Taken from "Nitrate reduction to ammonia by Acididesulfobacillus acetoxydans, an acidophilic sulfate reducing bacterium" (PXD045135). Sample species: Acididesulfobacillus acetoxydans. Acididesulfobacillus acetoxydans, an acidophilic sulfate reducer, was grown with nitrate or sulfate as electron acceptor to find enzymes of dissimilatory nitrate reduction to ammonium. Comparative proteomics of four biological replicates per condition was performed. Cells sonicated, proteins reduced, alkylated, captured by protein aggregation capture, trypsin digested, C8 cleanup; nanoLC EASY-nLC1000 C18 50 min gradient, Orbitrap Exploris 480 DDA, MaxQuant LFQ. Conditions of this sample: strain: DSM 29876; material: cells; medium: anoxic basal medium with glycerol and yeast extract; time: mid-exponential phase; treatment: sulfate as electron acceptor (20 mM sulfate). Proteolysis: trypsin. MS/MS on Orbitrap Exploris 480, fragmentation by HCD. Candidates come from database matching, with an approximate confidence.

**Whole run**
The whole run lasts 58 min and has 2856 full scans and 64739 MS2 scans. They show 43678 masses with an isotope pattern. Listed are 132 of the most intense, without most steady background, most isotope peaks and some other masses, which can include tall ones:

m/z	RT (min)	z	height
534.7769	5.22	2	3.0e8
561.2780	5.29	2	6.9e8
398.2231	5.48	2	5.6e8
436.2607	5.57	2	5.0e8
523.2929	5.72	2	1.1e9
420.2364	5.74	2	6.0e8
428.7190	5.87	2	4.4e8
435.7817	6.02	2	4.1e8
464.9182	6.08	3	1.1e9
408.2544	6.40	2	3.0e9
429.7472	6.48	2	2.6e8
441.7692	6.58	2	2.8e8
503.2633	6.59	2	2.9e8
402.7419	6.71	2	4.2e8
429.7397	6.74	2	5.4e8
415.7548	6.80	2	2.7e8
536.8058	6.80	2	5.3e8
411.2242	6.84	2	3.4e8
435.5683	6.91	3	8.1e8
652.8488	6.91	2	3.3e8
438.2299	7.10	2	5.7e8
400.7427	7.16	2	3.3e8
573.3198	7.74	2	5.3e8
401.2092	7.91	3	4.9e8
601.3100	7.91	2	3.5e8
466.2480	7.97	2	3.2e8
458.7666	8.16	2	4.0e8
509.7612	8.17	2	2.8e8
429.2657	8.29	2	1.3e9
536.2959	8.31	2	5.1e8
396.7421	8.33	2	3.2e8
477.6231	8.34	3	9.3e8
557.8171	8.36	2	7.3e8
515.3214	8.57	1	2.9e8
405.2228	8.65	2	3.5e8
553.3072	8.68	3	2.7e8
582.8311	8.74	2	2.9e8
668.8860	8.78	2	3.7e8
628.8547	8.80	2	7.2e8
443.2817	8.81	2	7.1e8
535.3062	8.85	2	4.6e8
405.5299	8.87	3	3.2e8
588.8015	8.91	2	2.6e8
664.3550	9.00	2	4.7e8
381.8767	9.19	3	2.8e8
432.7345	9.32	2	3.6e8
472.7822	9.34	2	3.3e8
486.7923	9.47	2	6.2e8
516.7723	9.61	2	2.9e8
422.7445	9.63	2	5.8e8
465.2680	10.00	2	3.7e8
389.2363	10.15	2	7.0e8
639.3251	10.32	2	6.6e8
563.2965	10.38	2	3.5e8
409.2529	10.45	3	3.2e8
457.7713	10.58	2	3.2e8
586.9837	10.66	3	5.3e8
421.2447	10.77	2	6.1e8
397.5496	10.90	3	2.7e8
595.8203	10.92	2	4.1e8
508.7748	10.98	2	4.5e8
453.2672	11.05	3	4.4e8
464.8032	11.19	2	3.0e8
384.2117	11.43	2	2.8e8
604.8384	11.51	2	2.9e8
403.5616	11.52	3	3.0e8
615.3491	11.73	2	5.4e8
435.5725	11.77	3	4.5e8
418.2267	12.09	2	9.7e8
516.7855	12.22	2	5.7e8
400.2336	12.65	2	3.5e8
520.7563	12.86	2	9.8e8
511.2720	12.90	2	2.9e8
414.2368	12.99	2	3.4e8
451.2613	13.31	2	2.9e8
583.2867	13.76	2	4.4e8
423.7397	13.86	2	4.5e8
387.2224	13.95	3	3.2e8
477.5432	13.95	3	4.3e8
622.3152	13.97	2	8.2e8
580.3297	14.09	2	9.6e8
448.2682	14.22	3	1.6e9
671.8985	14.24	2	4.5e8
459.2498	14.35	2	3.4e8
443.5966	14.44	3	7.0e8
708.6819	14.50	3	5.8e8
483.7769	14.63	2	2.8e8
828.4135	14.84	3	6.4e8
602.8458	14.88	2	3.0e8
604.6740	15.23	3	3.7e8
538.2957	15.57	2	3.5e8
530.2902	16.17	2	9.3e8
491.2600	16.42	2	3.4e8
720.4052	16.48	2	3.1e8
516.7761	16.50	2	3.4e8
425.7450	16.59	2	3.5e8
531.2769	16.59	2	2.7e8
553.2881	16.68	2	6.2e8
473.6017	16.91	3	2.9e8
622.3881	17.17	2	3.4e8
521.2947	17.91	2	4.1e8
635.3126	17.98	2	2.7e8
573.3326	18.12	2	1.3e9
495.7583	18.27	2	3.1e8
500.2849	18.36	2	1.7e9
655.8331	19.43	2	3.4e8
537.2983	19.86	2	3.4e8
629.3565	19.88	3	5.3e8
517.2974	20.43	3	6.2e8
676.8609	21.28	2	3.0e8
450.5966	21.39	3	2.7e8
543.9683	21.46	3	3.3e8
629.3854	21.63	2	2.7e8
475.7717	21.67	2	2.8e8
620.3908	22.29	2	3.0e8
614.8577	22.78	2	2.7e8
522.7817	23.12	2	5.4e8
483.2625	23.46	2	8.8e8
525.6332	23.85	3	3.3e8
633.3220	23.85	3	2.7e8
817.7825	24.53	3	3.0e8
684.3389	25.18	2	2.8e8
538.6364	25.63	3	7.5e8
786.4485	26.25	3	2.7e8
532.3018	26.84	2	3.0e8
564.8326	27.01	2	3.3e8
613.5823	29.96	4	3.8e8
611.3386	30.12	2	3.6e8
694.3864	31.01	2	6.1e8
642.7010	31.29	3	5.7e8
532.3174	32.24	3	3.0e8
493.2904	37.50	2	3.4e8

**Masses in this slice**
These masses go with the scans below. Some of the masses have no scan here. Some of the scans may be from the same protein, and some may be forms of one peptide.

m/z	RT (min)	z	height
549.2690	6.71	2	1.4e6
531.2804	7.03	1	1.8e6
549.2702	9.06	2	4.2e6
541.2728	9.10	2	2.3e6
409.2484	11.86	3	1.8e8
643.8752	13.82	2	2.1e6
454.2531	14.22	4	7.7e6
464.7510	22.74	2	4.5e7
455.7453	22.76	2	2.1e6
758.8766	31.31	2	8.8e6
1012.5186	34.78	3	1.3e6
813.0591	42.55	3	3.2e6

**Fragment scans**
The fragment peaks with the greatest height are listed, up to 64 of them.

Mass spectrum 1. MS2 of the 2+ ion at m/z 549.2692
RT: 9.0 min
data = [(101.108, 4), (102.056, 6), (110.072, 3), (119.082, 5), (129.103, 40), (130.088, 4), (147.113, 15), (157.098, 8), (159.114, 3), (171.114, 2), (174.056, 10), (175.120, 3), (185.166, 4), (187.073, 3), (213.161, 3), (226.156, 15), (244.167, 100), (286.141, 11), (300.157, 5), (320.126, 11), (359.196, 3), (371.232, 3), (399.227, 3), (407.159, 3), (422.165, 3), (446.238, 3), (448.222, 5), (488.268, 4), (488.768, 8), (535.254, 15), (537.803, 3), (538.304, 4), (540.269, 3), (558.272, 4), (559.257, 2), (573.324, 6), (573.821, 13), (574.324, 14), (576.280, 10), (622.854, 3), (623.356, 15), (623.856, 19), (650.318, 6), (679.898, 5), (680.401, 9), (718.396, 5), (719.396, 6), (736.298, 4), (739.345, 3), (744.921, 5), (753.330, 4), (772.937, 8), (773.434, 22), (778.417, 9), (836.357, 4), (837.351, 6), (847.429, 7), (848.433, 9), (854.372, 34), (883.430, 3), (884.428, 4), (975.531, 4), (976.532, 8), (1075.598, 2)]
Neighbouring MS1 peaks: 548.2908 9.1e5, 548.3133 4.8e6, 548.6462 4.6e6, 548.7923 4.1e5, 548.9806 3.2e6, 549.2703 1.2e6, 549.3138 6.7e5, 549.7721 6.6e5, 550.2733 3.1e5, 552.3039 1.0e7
Fragment assignments:
  101.108 imm(K)
  129.103 y1-H2O
  130.088 y1-NH3
  147.113 y1
  226.156 y2-H2O
  244.167 y2
  320.126 b2
  359.196 y3
  407.159 QYD internal
  448.222 b3
  535.254 KQYD internal
  540.269 precursor-H2O++
  558.272 b4-H2O
  559.257 b4-NH3
  576.280 b4
  650.318 y5
  739.345 b5
  778.417 y6
  836.357 b6-H2O
  837.351 b6-NH3
  854.372 b6
Top candidate: TW[Dioxidation]KQYDPK
Confidence: very likely, 90%
Close rivals: none

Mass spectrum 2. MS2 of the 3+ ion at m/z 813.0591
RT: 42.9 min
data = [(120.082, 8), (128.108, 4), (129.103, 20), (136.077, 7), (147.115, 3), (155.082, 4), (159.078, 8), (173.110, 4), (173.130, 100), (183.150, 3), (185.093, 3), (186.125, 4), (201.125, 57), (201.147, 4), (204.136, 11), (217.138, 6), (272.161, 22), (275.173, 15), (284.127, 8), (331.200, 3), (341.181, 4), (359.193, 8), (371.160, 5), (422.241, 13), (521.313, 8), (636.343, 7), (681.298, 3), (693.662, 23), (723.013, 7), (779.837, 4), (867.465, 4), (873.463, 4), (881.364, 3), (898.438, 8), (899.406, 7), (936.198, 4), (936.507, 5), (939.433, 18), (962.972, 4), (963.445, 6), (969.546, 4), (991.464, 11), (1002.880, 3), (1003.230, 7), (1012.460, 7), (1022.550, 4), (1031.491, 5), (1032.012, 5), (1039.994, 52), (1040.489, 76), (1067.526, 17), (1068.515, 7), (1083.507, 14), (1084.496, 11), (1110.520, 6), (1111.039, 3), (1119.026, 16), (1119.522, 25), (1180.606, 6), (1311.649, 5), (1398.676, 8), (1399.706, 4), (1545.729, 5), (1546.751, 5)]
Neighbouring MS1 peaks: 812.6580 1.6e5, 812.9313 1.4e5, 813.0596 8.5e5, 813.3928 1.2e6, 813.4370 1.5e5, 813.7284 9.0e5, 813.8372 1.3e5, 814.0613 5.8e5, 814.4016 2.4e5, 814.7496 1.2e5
Fragment assignments:
  120.082 imm(F)
  129.103 y1-H2O
  136.077 imm(Y)
  147.115 y1
  155.082 PG internal
  159.078 AS internal
  173.130 a2
  185.093 SP internal
  186.125 y2-H2O
  201.125 b2
  204.136 y2
  272.161 b3
  275.173 y3
  284.127 PGE internal
  331.200 a4
  341.181 b4-H2O
  359.193 b4
  371.160 SPGE internal
  422.241 y4
  521.313 y5
  636.343 y6
  898.438 y16++
  939.433 y9
  991.464 y18++
  1031.491 y19-NH3++
  1039.994 y19++
  1040.489 y19++ M+1
  1067.526 y10
  1083.507 y20++
  1110.520 y21-NH3++
  1119.026 y21++
  1119.522 y21++ M+1
  1180.606 y11
  1311.649 y12
  1398.676 y13
  1545.729 y14
Top candidate: SIASPGESYFSMIKGMDDVFAGK
Confidence: near certain, 99%
Close rivals: none

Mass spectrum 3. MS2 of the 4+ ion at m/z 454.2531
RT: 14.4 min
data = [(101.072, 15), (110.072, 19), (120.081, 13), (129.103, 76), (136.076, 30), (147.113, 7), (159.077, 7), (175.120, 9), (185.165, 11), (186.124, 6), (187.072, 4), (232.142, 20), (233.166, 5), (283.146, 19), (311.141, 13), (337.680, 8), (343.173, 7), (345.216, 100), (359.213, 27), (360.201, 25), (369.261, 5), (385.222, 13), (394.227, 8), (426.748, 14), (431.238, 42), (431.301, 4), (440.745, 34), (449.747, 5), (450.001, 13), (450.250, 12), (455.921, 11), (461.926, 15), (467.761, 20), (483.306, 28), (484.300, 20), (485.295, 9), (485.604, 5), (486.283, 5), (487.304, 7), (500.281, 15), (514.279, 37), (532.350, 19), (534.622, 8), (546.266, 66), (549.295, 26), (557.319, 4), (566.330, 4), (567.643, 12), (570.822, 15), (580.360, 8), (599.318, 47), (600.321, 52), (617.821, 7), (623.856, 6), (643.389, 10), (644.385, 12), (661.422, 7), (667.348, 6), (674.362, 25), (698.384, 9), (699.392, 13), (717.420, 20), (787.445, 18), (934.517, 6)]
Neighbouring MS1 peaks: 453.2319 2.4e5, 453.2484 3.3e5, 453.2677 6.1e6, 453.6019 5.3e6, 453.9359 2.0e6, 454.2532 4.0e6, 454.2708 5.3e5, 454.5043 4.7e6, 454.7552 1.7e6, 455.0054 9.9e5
Fragment assignments:
  101.072 imm(Q)
  110.072 imm(H)
  120.081 imm(F)
  136.076 imm(Y)
  159.077 DA-CO internal
  175.120 y1
  185.165 a2
  187.072 DA internal
  232.142 y2
  283.146 YF-CO internal
  311.141 YF internal
  337.680 y6++
  343.173 y3-NH3
  359.213 b6++
  360.201 y3
  369.261 b3
  385.222 y7-H2O++
  394.227 y7++
  431.238 y4
  440.745 b7++
  449.747 precursor-H2O++++
  450.001 precursor-NH3++++
  450.250 precursor-NH3++++ M+1
  461.926 b11+++
  467.761 y8++
  483.306 b4
  485.604 b12+++
  514.279 b8++
  534.622 y13+++
  546.266 y5
  549.295 y9++
  567.643 y14+++
  570.822 b9++
  580.360 b5
  617.821 y10++
  674.362 y6
  717.420 b6
  787.445 y7
  934.517 y8
Top candidate: LVRNPHYFLKDAQGR
Confidence: near certain, 99%
Close rivals: none
Likely also present: RIDVDVQTGKVK/3 at m/z 453.27, with y1 147.113, y4 431.301, y5 532.350, b5 599.318, b6 698.384

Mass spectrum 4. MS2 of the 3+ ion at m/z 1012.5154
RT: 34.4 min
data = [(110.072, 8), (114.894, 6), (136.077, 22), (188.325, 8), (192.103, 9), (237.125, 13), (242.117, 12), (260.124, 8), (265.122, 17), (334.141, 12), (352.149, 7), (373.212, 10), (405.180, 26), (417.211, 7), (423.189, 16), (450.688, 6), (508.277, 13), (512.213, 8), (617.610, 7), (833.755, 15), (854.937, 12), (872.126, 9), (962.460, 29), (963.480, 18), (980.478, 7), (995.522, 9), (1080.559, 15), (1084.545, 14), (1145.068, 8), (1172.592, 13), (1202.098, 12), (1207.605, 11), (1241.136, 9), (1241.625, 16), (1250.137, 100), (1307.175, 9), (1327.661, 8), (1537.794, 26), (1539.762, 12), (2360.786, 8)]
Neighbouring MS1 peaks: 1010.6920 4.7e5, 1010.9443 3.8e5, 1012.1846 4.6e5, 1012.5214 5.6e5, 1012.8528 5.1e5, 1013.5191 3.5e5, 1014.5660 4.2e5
Fragment assignments:
  110.072 imm(H)
  136.077 imm(Y)
  237.125 a2
  242.117 TSA-H2O internal
  260.124 TSA internal
  265.122 b2
  334.141 b3-H2O
  352.149 b3
  373.212 TSAL internal
  405.180 b4-H2O
  423.189 b4
  512.213 PNQGD internal
  1080.559 y19++
  1241.136 y22-H2O++
  1241.625 y22-NH3++
  1250.137 y22++
  1327.661 y11
  1537.794 y13
Top candidate: YTSALPNQGDLSLHPIGTGPFMFKEWK with an M+1 precursor
Confidence: very likely, 85%
Close rivals: none

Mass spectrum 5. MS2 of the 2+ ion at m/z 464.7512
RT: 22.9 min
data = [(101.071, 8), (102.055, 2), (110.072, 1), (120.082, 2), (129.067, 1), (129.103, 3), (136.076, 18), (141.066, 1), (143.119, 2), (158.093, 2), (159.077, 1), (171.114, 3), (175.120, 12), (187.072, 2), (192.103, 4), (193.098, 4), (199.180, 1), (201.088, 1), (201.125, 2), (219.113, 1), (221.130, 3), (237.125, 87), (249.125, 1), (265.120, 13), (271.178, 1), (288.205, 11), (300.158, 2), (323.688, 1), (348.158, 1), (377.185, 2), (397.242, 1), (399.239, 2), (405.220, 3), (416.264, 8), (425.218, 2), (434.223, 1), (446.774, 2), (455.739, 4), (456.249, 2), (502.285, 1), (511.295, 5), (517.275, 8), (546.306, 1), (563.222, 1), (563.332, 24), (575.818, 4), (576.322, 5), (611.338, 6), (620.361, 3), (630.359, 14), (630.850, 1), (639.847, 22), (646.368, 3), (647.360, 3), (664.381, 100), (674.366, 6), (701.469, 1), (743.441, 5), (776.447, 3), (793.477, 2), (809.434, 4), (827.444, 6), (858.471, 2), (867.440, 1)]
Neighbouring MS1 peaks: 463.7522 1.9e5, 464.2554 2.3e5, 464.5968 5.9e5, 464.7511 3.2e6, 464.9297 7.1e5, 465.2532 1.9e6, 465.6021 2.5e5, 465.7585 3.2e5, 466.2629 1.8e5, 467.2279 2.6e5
Fragment assignments:
  101.071 imm(Q)
  120.082 imm(F)
  136.076 imm(Y)
  158.093 y1-NH3
  175.120 y1
  221.130 TF-CO internal
  237.125 a2
  249.125 TF internal
  265.120 b2
  271.178 y2-NH3
  288.205 y2
  323.688 y5-H2O++
  348.158 b3-H2O
  377.185 TFQ internal
  399.239 y3-NH3
  405.220 y6-H2O++
  416.264 y3
  546.306 y4-NH3
  563.332 y4
  646.368 y5-H2O
  647.360 y5-NH3
  664.381 y5
  809.434 y6-H2O
  827.444 y6
Top candidate: TYTFQLR
Confidence: near certain, 99%
Close rivals: none

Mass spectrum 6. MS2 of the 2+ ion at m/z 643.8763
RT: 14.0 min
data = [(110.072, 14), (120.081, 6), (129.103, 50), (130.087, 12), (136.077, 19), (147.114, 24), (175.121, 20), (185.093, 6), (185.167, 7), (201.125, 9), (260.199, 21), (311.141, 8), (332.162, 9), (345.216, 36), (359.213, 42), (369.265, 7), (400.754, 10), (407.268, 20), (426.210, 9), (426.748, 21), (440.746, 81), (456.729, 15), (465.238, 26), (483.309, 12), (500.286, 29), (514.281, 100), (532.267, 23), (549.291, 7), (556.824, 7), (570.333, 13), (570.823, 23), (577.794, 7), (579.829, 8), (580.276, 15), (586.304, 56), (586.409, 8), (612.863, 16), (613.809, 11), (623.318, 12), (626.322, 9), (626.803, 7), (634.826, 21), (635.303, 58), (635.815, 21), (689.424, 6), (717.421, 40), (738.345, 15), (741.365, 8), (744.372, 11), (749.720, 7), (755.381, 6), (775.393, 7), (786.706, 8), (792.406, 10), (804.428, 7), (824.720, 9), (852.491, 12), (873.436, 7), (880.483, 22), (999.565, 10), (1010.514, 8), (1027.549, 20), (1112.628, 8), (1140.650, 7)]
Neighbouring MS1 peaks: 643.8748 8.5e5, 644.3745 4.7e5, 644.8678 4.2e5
Compared with scan 3, the neutral mass is about 527.25 Da lighter. The peaks in common include scan 3's b3, b4, b6, b6++, b7++, b8++ and b9++. Moved by the same mass: that scan's y6 to 147.114 (y1 here), y7 to 260.199 (y2 here), y8 to 407.268 (y3 here).
Fragment assignments:
  110.072 imm(H)
  120.081 imm(F)
  129.103 y1-H2O
  130.087 y1-NH3
  136.077 imm(Y)
  147.114 y1
  185.167 a2
  260.199 y2
  311.141 YF internal
  359.213 b6++
  369.265 b3
  407.268 y3
  440.746 b7++
  483.309 b4
  514.281 b8++
  570.333 y4
  570.823 b9++
  689.424 a6
  717.421 b6
  852.491 a7
  880.483 b7
  999.565 a8
  1010.514 b8-NH3
  1027.549 b8
  1140.650 b9
Top candidate: LVRNPHYFLK
Confidence: near certain, 99%
Close rivals: none

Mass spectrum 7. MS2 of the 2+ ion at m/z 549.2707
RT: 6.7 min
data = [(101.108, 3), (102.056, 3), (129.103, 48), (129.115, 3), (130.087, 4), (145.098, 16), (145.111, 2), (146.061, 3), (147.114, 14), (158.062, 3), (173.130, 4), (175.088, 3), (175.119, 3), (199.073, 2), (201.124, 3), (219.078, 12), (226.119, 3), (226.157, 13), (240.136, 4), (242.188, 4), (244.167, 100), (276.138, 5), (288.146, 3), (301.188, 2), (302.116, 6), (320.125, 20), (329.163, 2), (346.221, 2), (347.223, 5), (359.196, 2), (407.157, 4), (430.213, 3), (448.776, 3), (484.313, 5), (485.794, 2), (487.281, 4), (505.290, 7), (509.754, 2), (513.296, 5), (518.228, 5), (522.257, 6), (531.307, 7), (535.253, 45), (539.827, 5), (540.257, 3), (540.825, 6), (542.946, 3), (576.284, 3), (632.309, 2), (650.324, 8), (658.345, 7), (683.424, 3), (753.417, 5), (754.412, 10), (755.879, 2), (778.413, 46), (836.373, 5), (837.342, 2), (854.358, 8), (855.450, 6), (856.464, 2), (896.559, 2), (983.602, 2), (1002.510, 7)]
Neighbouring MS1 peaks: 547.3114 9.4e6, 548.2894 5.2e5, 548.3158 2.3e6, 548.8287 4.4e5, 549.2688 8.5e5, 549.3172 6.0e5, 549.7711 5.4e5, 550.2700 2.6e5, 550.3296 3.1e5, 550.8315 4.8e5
Same precursor as scan 1, but 2 min earlier. Shared peaks include scan 1's b2, b4, b6, y1, y2, y3, y5 and y6.
Fragment assignments:
  101.108 imm(K)
  129.103 y1-H2O
  130.087 y1-NH3
  147.114 y1
  226.157 y2-H2O
  244.167 y2
  302.116 b2-H2O
  320.125 b2
  359.196 y3
  407.157 QYD internal
  430.213 b3-H2O
  522.257 y4
  535.253 KQYD internal
  540.257 precursor-H2O++
  576.284 b4
  632.309 y5-H2O
  650.324 y5
  778.413 y6
  836.373 b6-H2O
  837.342 b6-NH3
  854.358 b6
Top candidate: TW[Dioxidation]KQYDPK
Confidence: very likely, 90%
Close rivals: none

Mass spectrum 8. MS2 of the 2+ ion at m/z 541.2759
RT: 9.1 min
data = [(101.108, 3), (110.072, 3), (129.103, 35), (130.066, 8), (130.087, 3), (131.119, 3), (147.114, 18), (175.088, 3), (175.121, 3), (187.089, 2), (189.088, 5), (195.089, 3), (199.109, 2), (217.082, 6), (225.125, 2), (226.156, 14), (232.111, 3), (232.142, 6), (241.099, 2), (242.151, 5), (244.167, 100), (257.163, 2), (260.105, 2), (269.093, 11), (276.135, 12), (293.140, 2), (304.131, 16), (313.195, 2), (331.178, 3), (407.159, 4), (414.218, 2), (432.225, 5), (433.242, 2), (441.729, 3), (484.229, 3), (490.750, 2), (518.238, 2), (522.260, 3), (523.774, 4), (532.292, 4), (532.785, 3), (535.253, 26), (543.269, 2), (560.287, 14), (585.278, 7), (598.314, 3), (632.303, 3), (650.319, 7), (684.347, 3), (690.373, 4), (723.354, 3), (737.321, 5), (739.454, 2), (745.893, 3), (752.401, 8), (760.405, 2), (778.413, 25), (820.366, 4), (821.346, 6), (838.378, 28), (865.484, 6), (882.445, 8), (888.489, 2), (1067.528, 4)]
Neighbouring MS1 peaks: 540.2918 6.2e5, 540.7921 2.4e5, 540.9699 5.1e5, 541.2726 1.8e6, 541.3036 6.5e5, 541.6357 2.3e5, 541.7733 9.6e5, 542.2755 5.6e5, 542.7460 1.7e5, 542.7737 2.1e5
Compared with scan 1, the neutral mass is about 15.99 Da lighter. Shared peaks include that scan's y1, y2, y5 and y6. Shifted by that mass: scan 1's b2 to 304.131, b3 to 432.225, b4 to 560.287, b5 to 723.354, b6 to 838.378.
Fragment assignments:
  101.108 imm(K)
  129.103 y1-H2O
  130.087 y1-NH3
  147.114 y1
  226.156 y2-H2O
  244.167 y2
  257.163 KQ internal
  276.135 a2
  304.131 b2
  331.178 W[Oxidation]K internal
  407.159 QYD internal
  414.218 b3-H2O
  432.225 b3
  490.750 y7++
  522.260 y4
  532.292 a4
  535.253 KQYD internal
  560.287 b4
  632.303 y5-H2O
  650.319 y5
  723.354 b5
  760.405 y6-H2O
  778.413 y6
  820.366 b6-H2O
  821.346 b6-NH3
  838.378 b6
Top candidate: TW[Oxidation]KQYDPK
Confidence: very likely, 90%
Close rivals: none

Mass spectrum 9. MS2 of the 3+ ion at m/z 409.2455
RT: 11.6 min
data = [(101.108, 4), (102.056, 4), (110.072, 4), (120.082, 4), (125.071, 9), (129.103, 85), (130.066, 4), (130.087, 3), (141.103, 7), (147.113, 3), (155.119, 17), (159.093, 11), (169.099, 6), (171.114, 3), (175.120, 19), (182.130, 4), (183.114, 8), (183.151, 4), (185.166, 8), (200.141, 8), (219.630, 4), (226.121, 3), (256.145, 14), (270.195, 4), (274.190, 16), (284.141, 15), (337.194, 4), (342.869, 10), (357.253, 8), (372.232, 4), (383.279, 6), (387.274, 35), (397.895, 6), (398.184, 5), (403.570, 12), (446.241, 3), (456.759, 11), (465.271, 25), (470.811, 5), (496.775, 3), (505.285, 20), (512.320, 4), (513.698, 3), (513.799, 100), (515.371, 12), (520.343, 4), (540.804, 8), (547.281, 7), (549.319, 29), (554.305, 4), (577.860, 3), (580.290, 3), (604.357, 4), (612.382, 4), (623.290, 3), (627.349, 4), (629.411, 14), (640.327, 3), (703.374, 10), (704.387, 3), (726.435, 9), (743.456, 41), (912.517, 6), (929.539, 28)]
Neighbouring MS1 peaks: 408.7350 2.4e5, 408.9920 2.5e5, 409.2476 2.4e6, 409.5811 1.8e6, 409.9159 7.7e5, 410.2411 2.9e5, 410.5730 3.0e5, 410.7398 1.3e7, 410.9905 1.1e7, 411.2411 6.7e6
Fragment assignments:
  101.108 a1
  141.103 AP-CO internal
  159.093 imm(W)
  169.099 AP internal
  175.120 y1
  182.130 b2-H2O
  183.114 b2-NH3
  200.141 b2
  256.145 PW-CO internal
  274.190 y2
  284.141 PW internal
  342.869 y8+++
  372.232 y6++
  387.274 y3
  398.184 PWN internal
  403.570 precursor-NH3+++
  456.759 y7-NH3++
  465.271 y7++
  505.285 y8-NH3++
  513.799 y8++
  515.371 y4
  540.804 y9-NH3++
  549.319 y9++
  580.290 b5-NH3
  612.382 y5-NH3
  629.411 y5
  640.327 PWNNK internal
  726.435 y6-NH3
  743.456 y6
  912.517 y7-NH3
  929.539 y7
Top candidate: KAPWNNKLVR
Confidence: near certain, 99%
Close rivals: none

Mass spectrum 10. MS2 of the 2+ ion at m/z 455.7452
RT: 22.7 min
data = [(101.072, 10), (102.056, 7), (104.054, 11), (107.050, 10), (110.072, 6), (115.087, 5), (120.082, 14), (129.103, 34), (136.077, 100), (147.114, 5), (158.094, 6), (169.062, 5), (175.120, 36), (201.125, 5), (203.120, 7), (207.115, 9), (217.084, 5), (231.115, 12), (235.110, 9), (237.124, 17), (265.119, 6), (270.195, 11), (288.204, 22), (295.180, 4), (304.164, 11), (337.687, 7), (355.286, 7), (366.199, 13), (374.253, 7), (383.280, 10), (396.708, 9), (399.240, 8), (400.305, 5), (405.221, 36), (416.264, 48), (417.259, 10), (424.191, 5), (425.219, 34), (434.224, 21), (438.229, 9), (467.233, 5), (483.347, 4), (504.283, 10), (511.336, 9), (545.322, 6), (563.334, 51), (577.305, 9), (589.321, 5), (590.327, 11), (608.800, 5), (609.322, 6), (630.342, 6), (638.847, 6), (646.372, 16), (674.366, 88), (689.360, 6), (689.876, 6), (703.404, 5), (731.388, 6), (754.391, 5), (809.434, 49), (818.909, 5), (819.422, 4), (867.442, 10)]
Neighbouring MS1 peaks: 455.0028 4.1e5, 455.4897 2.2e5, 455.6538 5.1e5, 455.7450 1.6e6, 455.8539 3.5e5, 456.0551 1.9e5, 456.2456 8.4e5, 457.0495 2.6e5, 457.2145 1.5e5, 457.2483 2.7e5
Relative to scan 5, the neutral mass is about 18.01 Da lighter. Shared peaks include scan 5's b2, y1, y2, y3 and y4. Shifted by that mass: that scan's y5 to 646.372, y6 to 809.434.
Fragment assignments:
  101.072 imm(Q)
  120.082 imm(F)
  136.077 imm(Y)
  158.094 y1-NH3
  175.120 y1
  203.120 T[Dehydrated]F-CO internal
  231.115 T[Dehydrated]F internal
  237.124 a2
  265.119 b2
  270.195 y2-H2O
  288.204 y2
  396.708 y6-NH3++
  399.240 y3-NH3
  405.221 y6++
  416.264 y3
  545.322 y4-H2O
  563.334 y4
  646.372 y5
  809.434 y6
Top candidate: TYT[Dehydrated]FQLR
Confidence: very likely, 90%
Close rivals: none

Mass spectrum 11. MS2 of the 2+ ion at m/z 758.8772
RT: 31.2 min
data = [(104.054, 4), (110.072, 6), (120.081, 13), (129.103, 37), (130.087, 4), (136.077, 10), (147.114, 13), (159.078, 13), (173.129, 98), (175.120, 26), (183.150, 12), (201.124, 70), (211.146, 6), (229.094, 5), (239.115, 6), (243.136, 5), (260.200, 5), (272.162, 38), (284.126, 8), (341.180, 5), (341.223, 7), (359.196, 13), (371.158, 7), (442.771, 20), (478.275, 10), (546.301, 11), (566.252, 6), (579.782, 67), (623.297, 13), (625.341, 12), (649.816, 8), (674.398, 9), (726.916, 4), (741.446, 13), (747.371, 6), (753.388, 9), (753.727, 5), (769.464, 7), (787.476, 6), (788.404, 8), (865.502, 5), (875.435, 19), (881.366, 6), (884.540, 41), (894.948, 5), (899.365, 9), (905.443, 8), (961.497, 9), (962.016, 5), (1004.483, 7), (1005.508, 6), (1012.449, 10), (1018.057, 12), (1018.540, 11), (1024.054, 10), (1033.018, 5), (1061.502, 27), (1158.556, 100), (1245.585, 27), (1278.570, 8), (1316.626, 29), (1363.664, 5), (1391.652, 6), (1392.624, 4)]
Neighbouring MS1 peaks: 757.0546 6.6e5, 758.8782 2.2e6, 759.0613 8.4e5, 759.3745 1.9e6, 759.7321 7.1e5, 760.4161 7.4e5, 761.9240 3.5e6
Relative to scan 2, the neutral mass is about 920.42 Da lighter. Shared peaks include that scan's b2, b3, b4 and y1. Moved by the same mass, divided by the ion's charge: scan 2's y19++ to 579.782 (y10++ here), y20++ to 623.297 (y11++ here).
Fragment assignments:
  104.054 imm(M)
  120.081 imm(F)
  129.103 y1-H2O
  130.087 y1-NH3
  136.077 imm(Y)
  147.114 y1
  159.078 AS internal
  173.129 a2
  201.124 b2
  260.200 y2
  272.162 b3
  284.126 PGE internal
  341.180 b4-H2O
  359.196 b4
  371.158 SPGE internal
  478.275 y4
  579.782 y10++
  623.297 y11++
  625.341 y5
  649.816 y12-H2O++
  788.404 y6
  875.435 y7
  1004.483 y8
  1061.502 y9
  1158.556 y10
  1245.585 y11
  1316.626 y12
Top candidate: SIASPGESYFSMIK
Confidence: near certain, 99%
Close rivals: none

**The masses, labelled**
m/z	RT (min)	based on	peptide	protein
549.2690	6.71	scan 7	TW[Dioxidation]KQYDPK	Heme-binding protein A (A0A8S0Y3K4)
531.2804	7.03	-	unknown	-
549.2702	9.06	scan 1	TW[Dioxidation]KQYDPK	Heme-binding protein A (A0A8S0Y3K4)
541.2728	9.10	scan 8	TW[Oxidation]KQYDPK	Heme-binding protein A (A0A8S0Y3K4)
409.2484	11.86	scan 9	KAPWNNKLVR	Heme-binding protein A (A0A8S0Y3K4)
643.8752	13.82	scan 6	LVRNPHYFLK	Heme-binding protein A (A0A8S0Y3K4)
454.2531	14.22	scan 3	LVRNPHYFLKDAQGR	Heme-binding protein A (A0A8S0Y3K4)
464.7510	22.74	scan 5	TYTFQLR	Heme-binding protein A (A0A8S0Y3K4)
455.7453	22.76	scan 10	TYT[Dehydrated]FQLR	Heme-binding protein A (A0A8S0Y3K4)
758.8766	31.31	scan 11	SIASPGESYFSMIK	Heme-binding protein A (A0A8S0Y3K4)
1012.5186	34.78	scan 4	YTSALPNQGDLSLHPIGTGPFMFKEWK with an M+1 precursor	Heme-binding protein A (A0A8S0Y3K4)
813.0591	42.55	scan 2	SIASPGESYFSMIKGMDDVFAGK	Heme-binding protein A (A0A8S0Y3K4)

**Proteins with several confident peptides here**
- Scans 1, 2, 3, 4, 5, 6, 7, 8, 9, 10 and 11: 8 peptides of Heme-binding protein A (DEACI_2838, A0A8S0Y3K4). These scans cover residues 55-62, 112-118, 145-167, 209-235, 242-256 and 324-333 of its 564 residues.